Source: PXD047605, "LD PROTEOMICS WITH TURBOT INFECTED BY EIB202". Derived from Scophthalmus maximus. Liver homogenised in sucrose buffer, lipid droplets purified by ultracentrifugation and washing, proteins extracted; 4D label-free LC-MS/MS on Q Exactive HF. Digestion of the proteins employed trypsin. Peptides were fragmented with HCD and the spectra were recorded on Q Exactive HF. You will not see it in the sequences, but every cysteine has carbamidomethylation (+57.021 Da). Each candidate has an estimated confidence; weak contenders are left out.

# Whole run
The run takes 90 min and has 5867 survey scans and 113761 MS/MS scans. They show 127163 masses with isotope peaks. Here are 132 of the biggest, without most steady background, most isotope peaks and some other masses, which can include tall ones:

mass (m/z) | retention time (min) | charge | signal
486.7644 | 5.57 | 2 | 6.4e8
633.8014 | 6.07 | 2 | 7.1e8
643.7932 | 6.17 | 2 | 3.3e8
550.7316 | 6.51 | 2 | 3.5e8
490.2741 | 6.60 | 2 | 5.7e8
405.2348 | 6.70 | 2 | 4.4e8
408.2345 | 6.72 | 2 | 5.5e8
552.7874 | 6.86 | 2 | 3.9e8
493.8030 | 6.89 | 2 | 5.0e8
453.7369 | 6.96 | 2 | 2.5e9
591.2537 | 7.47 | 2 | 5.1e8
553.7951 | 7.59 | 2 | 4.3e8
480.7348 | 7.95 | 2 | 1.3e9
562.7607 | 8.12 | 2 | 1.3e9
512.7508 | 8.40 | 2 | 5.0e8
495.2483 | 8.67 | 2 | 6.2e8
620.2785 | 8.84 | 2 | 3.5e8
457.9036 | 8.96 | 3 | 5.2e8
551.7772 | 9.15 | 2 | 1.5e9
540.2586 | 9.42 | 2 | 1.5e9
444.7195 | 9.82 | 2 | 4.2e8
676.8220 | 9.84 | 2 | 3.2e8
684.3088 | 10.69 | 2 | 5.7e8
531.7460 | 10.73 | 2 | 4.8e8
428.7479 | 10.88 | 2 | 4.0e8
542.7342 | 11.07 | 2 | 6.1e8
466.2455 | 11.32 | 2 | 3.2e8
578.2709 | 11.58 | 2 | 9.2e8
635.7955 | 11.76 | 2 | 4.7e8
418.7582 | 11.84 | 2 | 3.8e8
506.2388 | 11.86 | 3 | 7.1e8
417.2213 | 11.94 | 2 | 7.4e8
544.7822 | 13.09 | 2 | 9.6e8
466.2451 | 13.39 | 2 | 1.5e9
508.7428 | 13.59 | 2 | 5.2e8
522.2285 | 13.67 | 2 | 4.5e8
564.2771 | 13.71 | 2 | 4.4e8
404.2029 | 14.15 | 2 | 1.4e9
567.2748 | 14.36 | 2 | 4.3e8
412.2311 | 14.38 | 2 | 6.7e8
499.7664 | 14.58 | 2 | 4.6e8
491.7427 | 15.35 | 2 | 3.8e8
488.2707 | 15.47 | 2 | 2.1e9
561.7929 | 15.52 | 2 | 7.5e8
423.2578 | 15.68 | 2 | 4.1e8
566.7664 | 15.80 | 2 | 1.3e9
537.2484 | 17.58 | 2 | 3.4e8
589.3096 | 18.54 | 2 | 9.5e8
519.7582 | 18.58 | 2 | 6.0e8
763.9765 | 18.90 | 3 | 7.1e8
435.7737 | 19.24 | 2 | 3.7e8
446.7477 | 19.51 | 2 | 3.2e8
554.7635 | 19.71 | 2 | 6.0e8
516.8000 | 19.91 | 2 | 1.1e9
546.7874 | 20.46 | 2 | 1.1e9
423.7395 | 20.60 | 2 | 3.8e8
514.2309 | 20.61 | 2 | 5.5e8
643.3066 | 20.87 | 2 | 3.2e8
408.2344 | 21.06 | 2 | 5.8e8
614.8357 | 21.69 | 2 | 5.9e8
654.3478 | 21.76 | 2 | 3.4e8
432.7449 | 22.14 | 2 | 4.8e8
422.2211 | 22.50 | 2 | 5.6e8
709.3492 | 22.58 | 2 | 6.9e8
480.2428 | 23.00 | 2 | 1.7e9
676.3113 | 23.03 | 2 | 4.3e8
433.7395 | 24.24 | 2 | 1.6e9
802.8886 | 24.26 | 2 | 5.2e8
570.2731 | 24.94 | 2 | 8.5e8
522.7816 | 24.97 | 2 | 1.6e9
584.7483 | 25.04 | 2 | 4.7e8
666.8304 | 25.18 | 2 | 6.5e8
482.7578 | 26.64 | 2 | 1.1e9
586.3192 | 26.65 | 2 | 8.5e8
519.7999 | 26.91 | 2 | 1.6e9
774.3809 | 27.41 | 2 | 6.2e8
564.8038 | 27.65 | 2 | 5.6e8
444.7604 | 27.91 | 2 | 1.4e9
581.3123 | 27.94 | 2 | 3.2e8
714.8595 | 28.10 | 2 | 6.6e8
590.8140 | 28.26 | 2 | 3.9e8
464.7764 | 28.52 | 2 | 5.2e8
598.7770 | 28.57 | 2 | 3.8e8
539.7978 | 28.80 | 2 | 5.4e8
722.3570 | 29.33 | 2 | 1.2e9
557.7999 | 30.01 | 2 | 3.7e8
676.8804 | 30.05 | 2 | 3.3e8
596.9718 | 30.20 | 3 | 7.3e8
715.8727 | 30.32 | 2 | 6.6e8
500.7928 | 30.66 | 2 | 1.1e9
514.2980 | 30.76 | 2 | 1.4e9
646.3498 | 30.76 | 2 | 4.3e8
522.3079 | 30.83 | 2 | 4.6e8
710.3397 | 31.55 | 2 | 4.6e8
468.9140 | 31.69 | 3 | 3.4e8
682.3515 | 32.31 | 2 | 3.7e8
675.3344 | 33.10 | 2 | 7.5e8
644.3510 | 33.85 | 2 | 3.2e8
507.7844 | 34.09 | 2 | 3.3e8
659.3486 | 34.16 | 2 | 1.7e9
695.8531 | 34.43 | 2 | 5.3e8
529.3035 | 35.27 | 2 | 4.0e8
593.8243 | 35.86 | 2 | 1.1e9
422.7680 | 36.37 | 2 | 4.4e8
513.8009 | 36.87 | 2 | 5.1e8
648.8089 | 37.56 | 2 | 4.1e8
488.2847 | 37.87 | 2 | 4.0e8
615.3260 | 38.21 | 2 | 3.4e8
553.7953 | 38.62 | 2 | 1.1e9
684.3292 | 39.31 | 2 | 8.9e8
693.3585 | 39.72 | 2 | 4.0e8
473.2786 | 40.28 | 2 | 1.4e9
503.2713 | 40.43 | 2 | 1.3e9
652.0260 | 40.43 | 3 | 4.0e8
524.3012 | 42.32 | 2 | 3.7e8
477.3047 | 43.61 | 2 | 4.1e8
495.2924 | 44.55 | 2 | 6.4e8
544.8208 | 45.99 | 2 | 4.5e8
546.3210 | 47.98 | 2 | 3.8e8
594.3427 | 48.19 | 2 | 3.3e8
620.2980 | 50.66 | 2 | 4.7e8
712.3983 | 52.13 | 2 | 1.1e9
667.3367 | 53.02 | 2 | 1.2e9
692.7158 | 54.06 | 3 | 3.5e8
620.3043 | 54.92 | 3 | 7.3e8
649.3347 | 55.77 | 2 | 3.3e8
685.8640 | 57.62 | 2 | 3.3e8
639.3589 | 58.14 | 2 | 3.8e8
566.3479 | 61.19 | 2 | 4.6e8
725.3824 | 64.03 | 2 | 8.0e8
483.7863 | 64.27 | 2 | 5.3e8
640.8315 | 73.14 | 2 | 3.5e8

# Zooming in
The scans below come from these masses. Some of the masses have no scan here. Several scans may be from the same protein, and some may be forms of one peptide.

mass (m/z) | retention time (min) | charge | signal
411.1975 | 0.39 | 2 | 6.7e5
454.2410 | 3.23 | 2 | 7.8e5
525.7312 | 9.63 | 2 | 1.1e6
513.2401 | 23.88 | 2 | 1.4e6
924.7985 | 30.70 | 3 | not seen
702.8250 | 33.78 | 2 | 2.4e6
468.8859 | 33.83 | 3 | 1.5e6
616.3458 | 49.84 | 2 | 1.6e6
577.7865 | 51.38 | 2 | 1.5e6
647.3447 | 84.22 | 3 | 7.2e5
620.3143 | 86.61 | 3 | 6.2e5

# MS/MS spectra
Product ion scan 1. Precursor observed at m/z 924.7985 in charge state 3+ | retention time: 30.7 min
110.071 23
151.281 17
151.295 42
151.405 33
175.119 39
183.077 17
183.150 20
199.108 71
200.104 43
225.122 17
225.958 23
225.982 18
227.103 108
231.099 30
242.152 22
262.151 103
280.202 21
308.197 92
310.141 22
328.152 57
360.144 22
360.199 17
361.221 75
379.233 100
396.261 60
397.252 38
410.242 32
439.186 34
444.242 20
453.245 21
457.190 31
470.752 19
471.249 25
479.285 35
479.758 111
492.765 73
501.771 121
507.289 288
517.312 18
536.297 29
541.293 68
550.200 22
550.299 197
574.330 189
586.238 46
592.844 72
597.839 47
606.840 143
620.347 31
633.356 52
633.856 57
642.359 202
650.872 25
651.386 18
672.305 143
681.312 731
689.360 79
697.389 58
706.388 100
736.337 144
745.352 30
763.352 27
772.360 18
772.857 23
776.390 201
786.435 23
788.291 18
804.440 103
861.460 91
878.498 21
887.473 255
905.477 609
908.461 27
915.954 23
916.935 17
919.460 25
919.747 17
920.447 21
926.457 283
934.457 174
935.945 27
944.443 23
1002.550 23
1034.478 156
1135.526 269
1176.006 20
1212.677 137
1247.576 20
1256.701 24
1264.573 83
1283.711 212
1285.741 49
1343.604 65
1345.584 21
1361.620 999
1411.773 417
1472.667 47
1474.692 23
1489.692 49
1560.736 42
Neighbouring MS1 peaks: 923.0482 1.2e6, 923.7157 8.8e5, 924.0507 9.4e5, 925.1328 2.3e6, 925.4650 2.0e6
Best candidate: LQQHPTVTPPLAQPETEESDGGVVSR
P(correct): 99%
Competing matches: none close
Ion assignments:
1361.620: y13
681.312: y13 2+
905.477: b8
1411.773: b13
1135.526: y11
887.473: b8-H2O
1283.711: b12
642.359: b12 2+
776.390: y8
550.299: b10 2+
574.330: y6
934.457: y18 2+
1034.478: y10
736.337: y14-H2O 2+
606.840: b11 2+
672.305: y13-H2O 2+
1212.677: b11
501.771: b9 2+
227.103: internal PE
262.151: y2
804.440: b7
706.388: b13 2+
379.233: internal PPLA
308.197: internal PPL
861.460: b16-NH3 2+
1264.573: y12
689.360: y7
361.221: y3
492.765: b9-H2O 2+
199.108: internal PT
541.293: b10-H2O 2+
1343.604: y13-H2O
697.389: b13-H2O 2+
633.856: b12-NH3 2+
328.152: internal PET
633.356: b12-H2O 2+
1489.692: y14
597.839: b11-H2O 2+
1472.667: y14-NH3
586.238: internal PETEE
200.104: internal AQ
1560.736: y15
175.119: y1
410.242: internal PLAQ
231.099: internal ET
745.352: y14 2+
110.071: immonium H
786.435: b7-H2O
772.857: y15-NH3 2+ isotope
1002.550: b9
310.141: internal PET-H2O
242.152: b2
453.245: b8 2+
444.242: b8-H2O 2+
517.312: y5
772.360: y15-NH3 2+
225.122: b2-NH3

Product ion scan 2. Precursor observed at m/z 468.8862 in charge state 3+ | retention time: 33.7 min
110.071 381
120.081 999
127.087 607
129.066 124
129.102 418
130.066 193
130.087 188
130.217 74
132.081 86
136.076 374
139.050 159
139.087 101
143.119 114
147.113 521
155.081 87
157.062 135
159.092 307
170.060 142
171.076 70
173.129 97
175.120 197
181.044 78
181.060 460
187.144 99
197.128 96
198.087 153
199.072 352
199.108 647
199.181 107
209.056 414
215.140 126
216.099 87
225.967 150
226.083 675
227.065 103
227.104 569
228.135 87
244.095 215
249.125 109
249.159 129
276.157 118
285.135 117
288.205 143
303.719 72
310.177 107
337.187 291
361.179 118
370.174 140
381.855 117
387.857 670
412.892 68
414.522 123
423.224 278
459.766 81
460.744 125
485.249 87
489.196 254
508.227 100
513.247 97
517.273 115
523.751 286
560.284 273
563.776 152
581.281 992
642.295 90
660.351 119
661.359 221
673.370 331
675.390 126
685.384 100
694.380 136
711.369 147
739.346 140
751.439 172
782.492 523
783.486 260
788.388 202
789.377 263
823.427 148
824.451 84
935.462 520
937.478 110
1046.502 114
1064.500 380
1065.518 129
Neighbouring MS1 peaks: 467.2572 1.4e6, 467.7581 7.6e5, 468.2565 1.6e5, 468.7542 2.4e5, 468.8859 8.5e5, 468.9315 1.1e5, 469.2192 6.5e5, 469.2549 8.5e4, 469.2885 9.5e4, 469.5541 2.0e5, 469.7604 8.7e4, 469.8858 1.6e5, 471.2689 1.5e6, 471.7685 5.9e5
Best candidate: ENPEFDLHFEK
P(correct): 99%
Competing matches: none close
Ion assignments:
120.081: immonium F
581.281: y9 2+
226.083: b2-H2O
387.857: y9 3+
147.113: y1
935.462: y7
129.102: y1-H2O
110.071: immonium H
1064.500: y8
673.370: y5
337.187: y5 2+
523.751: y8-H2O 2+
423.224: y3
560.284: y4
489.196: internal PEFD
244.095: b2
788.388: y6
130.066: y2-NH3 2+
130.087: y1-NH3
276.157: y2
1046.502: y8-H2O
227.065: b2-NH3
513.247: internal FDLH
216.099: a2

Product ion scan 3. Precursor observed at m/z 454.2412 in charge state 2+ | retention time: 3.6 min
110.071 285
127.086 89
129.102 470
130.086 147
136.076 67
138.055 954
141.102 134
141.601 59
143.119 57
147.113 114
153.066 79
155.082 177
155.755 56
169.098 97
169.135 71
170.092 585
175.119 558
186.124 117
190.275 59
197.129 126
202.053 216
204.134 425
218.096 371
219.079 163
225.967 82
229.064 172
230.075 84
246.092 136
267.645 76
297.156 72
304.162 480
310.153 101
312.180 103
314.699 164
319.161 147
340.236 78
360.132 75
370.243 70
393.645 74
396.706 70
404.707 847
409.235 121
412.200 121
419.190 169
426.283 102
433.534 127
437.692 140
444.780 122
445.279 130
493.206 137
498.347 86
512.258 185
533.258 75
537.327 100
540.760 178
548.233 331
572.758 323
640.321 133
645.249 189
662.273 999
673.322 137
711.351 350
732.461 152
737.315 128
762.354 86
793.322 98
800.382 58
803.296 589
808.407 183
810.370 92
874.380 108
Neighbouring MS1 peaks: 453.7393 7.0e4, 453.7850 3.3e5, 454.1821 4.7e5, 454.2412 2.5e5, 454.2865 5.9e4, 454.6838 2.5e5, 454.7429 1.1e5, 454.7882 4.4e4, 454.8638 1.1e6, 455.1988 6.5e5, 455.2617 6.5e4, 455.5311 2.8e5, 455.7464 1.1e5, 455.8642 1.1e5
Best candidate: VPAQAEHR
P(correct): 99%
Competing matches: none close
Ion assignments:
404.707: y7 2+
175.119: y1
711.351: y6
110.071: immonium H
512.258: y4
808.407: y7
640.321: y5
197.129: b2
312.180: y2
297.156: internal PAQ
169.135: a2
Probable co-eluting peptide: NMNEDER [z=2] - b2 246.092, y2 304.162, b3 360.132, y3 419.190, y4 548.233, y5 662.273

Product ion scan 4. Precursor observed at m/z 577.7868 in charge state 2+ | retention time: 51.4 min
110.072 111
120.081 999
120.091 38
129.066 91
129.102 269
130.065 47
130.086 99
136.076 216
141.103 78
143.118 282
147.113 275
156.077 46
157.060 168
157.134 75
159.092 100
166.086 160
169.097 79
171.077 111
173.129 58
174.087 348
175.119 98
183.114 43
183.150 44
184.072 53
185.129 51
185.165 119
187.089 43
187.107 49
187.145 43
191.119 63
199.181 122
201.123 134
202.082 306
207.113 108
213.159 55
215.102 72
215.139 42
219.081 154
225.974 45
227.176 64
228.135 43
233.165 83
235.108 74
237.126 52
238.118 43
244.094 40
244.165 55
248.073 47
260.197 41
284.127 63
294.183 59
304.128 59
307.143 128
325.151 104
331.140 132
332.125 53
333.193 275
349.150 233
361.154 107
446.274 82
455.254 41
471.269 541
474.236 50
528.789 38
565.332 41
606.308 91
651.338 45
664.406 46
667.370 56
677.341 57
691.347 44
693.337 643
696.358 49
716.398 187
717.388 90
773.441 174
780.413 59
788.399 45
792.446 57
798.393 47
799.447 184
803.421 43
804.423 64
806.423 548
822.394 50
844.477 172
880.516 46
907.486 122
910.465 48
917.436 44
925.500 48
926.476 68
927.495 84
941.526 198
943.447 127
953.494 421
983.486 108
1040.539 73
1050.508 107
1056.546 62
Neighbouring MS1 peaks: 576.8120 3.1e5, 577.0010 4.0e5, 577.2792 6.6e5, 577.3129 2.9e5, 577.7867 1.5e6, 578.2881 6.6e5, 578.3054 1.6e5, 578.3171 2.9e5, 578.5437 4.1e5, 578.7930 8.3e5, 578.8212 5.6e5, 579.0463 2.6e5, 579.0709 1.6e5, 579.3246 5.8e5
Best candidate: NSFISCIWK
P(correct): 99%
Competing matches: none close
Ion assignments:
120.081: immonium F
693.337: y5
806.423: y6
953.494: y7
174.087: a2
202.082: b2
147.113: y1
333.193: y2
129.102: y1-H2O
349.150: b3
331.140: b3-H2O
361.154: internal ISC
159.092: immonium W
130.086: y1-NH3
606.308: y4
446.274: y3
184.072: b2-H2O
332.125: b3-NH3
474.236: internal ISCI

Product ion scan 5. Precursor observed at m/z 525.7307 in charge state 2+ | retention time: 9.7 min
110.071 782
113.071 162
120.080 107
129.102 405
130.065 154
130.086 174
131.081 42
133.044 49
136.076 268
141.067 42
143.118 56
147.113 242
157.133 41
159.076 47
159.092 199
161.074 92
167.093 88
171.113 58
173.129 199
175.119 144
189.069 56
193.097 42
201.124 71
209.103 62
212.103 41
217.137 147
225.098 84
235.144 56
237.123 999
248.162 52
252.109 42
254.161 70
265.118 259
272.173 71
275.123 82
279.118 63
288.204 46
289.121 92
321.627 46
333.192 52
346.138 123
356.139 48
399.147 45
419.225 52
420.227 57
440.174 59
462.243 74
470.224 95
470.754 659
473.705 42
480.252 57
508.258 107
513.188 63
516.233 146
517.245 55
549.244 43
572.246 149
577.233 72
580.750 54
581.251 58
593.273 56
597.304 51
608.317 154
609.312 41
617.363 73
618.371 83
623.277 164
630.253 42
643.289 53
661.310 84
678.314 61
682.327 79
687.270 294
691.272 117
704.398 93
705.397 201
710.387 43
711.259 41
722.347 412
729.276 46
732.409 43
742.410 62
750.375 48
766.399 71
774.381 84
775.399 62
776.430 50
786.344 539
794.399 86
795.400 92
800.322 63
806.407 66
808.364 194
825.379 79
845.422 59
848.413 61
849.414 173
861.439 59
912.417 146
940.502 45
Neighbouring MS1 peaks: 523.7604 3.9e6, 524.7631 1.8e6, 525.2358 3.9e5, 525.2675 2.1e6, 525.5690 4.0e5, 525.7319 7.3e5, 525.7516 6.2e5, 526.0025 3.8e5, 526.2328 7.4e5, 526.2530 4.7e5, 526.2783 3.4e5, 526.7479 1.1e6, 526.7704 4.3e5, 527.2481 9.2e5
Best candidate: TYVDYM[+15.9949]SR
P(correct): 98%
Competing matches: none close
Ion assignments:
237.123: a2
786.344: y6
722.347: y6-CH4SO
687.270: y5
136.076: immonium Y
265.118: b2
623.277: y5-CH4SO
572.246: y4
175.119: y1

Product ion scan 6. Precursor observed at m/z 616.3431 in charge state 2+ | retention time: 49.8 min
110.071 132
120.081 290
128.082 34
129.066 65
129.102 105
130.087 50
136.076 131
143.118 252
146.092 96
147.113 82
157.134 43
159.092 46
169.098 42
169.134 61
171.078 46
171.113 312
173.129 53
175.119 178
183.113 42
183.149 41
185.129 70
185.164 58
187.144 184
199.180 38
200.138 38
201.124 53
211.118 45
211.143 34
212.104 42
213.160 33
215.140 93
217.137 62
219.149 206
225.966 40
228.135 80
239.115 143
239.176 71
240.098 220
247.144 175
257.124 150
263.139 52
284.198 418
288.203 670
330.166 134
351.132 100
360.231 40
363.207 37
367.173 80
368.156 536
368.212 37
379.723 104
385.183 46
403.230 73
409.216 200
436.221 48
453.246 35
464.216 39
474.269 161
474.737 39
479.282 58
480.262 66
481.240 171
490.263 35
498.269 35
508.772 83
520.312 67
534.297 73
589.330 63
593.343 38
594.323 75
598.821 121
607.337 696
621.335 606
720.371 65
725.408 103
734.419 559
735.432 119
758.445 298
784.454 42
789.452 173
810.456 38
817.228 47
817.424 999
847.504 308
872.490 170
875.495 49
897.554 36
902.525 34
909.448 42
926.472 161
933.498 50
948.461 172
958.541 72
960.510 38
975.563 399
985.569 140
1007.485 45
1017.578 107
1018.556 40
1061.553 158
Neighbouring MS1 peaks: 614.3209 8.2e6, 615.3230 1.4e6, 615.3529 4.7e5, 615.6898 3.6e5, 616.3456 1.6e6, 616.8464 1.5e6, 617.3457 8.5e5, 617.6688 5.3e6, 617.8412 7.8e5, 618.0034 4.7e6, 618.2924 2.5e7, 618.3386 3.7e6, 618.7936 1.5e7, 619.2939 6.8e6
Best candidate: QQQLLFADLR
P(correct): 99%
Competing matches: none close
Ion assignments:
607.337: p-H2O 2+
288.203: y2
621.335: y5
734.419: y6
368.156: b3-NH3
975.563: y8
847.504: y7
120.081: immonium F
240.098: b2-NH3
175.119: y1
481.240: b4-NH3
474.269: y4
926.472: b8-H2O
257.124: b2
239.115: b2-H2O
367.173: b3-H2O
594.323: b5-NH3
403.230: y3
958.541: y8-NH3
480.262: b4-H2O
479.282: y8-H2O 2+
385.183: b3
593.343: b5-H2O
498.269: b4
Probable co-eluting peptide: FVINPSGGLLSK [z=2] - y1 147.113, b2 247.144, b3 360.231, y8 758.445, y9 872.490, y10 985.569

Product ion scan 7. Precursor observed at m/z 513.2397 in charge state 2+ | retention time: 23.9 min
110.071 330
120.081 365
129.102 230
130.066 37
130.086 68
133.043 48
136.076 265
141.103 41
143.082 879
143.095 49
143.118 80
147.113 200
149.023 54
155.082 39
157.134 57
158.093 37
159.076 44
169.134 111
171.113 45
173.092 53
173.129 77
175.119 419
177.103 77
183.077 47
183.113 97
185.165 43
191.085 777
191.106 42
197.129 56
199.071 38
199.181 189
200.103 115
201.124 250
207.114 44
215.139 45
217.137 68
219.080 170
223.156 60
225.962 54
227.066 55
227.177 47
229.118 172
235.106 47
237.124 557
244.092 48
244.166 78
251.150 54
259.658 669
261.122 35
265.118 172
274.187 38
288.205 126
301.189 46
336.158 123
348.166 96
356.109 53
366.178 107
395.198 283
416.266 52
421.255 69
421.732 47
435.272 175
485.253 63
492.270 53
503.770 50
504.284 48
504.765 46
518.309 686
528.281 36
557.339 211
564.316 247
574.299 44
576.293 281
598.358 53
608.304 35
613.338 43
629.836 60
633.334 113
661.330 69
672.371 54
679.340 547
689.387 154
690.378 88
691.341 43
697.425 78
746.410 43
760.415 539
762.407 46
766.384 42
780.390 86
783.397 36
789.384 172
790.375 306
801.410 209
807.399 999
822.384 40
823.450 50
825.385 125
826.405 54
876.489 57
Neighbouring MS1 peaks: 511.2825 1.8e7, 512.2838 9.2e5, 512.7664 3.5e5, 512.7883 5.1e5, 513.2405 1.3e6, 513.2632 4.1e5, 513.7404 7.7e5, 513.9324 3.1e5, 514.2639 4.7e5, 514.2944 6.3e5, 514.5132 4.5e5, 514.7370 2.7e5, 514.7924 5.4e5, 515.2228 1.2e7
Best candidate: SMQDEFIR
P(correct): 99%
Competing matches: none close
Ion assignments:
807.399: y6
191.085: a2
679.340: y5
175.119: y1
120.081: immonium F
790.375: y6-NH3
395.198: y6-H2O 2+
564.316: y4
435.272: y3
789.384: y6-H2O
219.080: b2
288.205: y2
661.330: y5-H2O
158.093: y1-NH3

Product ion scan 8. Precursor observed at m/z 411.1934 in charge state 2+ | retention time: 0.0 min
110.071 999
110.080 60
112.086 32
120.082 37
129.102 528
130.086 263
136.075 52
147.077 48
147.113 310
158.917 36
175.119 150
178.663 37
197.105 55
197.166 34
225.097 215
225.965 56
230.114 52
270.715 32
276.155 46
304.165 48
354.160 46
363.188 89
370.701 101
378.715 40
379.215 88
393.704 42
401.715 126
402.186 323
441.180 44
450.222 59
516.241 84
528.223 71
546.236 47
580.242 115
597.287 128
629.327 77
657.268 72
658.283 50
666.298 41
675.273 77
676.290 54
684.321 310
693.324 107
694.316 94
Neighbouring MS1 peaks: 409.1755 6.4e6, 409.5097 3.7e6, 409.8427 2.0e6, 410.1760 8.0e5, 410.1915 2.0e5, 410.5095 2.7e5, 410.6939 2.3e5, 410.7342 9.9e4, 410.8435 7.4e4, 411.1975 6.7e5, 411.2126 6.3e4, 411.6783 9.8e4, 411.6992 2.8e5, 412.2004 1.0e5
Best candidate: HSFSSEK
P(correct): 99%
Competing matches: none close
Ion assignments:
110.071: immonium H
129.102: y1-H2O
402.186: p-H2O 2+
147.113: y1
684.321: y6
130.086: y1-NH3
225.097: b2
597.287: y5
363.188: y3
675.273: b6
657.268: b6-H2O
528.223: b5-H2O
450.222: y4
197.105: a2
546.236: b5
276.155: y2
354.160: b3-H2O
120.082: immonium F

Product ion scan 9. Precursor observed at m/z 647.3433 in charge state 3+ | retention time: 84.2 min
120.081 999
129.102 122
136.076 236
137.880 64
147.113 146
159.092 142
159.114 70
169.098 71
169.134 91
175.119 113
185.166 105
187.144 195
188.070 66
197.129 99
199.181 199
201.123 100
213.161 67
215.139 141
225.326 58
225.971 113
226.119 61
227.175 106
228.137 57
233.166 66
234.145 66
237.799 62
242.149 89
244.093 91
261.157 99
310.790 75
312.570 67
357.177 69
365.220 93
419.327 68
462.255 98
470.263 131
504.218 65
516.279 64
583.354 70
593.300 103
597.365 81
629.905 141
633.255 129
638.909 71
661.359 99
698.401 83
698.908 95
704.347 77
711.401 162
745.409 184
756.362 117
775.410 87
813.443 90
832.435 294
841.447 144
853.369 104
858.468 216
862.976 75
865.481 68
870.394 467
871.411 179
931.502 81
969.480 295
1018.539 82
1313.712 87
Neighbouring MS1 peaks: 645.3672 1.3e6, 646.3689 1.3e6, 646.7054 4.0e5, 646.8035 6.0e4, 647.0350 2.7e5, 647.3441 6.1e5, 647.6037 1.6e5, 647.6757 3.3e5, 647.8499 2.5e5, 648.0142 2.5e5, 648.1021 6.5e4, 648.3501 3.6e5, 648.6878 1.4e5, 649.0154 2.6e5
Best candidate: LLNEIQFLVNYMDLSK
P(correct): 99%
Competing matches: none close
Ion assignments:
120.081: immonium F
870.394: y7
969.480: y8
136.076: immonium Y
858.468: b7
199.181: a2
711.401: b6
147.113: y1
841.447: b7-NH3
470.263: b4
129.102: y1-H2O
756.362: y6
227.175: b2
185.166: internal LV-CO
853.369: y7-NH3
593.300: y5
201.123: internal LS
462.255: y4
244.093: internal NE
242.149: internal IQ
583.354: b5
357.177: internal LNE
213.161: internal LV
234.145: y2

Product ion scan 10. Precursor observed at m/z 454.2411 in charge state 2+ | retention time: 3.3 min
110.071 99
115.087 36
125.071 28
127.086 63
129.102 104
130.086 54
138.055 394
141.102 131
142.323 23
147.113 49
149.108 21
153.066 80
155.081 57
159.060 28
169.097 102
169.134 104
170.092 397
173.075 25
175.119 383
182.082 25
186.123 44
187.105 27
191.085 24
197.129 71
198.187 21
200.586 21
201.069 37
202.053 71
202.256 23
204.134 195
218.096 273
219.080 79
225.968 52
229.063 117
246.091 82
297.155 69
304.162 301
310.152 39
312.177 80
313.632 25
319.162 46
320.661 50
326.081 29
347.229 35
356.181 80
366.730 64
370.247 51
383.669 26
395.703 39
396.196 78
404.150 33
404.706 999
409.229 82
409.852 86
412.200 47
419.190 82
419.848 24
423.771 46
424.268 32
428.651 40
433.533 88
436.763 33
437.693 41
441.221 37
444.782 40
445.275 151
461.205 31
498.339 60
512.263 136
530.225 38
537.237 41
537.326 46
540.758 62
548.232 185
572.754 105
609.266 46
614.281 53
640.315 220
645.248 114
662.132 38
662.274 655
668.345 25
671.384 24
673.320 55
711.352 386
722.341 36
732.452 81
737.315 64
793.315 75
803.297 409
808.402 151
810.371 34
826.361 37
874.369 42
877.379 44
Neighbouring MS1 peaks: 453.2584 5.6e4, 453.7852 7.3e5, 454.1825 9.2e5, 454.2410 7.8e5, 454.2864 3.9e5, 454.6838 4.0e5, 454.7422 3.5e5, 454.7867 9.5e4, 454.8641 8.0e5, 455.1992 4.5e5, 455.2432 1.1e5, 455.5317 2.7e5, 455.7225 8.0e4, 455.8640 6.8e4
The same precursor as scan 3 and at about the same time. The peaks in common include that scan's b2, y1, y2, y5, y6, y7 and y7 2+.
Best candidate: VPAQAEHR
P(correct): 99%
Competing matches: none close
Ion assignments:
404.706: y7 2+
711.352: y6
175.119: y1
640.315: y5
808.402: y7
169.134: a2
110.071: immonium H
356.181: y6 2+
312.177: y2
396.196: y7-NH3 2+
197.129: b2
297.155: internal PAQ
320.661: y5 2+
395.703: y7-H2O 2+
441.221: y3
Probable co-eluting peptide: NMNEDER [z=2] - b2 246.091, y2 304.162, y3 419.190, y4 548.232, y5 662.274, y6 793.315

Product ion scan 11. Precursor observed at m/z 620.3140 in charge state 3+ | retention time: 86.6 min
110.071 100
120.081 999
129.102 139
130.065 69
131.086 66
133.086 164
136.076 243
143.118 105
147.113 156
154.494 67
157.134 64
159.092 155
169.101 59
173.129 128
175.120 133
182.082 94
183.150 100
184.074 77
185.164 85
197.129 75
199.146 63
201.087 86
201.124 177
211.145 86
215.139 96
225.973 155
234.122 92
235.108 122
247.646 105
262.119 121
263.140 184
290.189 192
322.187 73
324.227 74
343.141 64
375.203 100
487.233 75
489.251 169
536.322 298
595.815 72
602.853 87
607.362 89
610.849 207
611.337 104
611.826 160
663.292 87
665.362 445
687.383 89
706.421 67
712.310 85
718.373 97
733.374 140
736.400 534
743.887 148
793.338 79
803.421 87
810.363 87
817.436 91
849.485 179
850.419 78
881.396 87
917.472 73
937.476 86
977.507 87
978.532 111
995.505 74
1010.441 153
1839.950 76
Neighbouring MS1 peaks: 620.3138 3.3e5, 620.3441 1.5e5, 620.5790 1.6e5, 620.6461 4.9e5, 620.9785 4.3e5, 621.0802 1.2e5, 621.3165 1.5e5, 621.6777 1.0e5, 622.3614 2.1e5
Best candidate: VTGFEEFAELAETIFR
P(correct): 99%
Competing matches: none close
Ion assignments:
120.081: immonium F
736.400: y6
665.362: y5
536.322: y4
849.485: y7
201.124: b2
1010.441: b9
175.120: y1
173.129: a2
978.532: y8
810.363: b7
663.292: b6
881.396: b8
322.187: y2

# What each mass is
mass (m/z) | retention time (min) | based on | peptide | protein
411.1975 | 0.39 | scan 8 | HSFSSEK | Exocyst complex component 1 (A0A2U9C3P4)
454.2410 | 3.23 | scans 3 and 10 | VPAQAEHR | Exocyst complex component 1 (A0A2U9C3P4)
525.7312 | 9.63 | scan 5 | TYVDYM[+15.9949]SR | Exocyst complex component 1 (A0A2U9C3P4)
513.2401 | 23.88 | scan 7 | SMQDEFIR | Exocyst complex component 1 (A0A2U9C3P4)
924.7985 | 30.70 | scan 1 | LQQHPTVTPPLAQPETEESDGGVVSR | Exocyst complex component 1 (A0A2U9C3P4)
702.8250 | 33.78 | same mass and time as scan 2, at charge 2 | ENPEFDLHFEK | Exocyst complex component 1 (A0A2U9C3P4)
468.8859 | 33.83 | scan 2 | ENPEFDLHFEK | Exocyst complex component 1 (A0A2U9C3P4)
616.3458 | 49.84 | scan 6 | QQQLLFADLR | Exocyst complex component 1 (A0A2U9C3P4)
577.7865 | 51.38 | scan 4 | NSFISCIWK | Exocyst complex component 1 (A0A2U9C3P4)
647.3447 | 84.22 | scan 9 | LLNEIQFLVNYMDLSK | Exocyst complex component 1 (A0A2U9C3P4)
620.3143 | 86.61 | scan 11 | VTGFEEFAELAETIFR | Exocyst complex component 1 (A0A2U9C3P4)

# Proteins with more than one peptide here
- Scans 1, 2, 3, 4, 5, 6, 7, 8, 9, 10 and 11: 10 peptides of Exocyst complex component 1 (SMAX5B_017614, A0A2U9C3P4). These scans cover residues 86-96, 109-117, 269-284, 331-340, 409-416, 540-580, 679-694 and 853-860 of its 898 residues.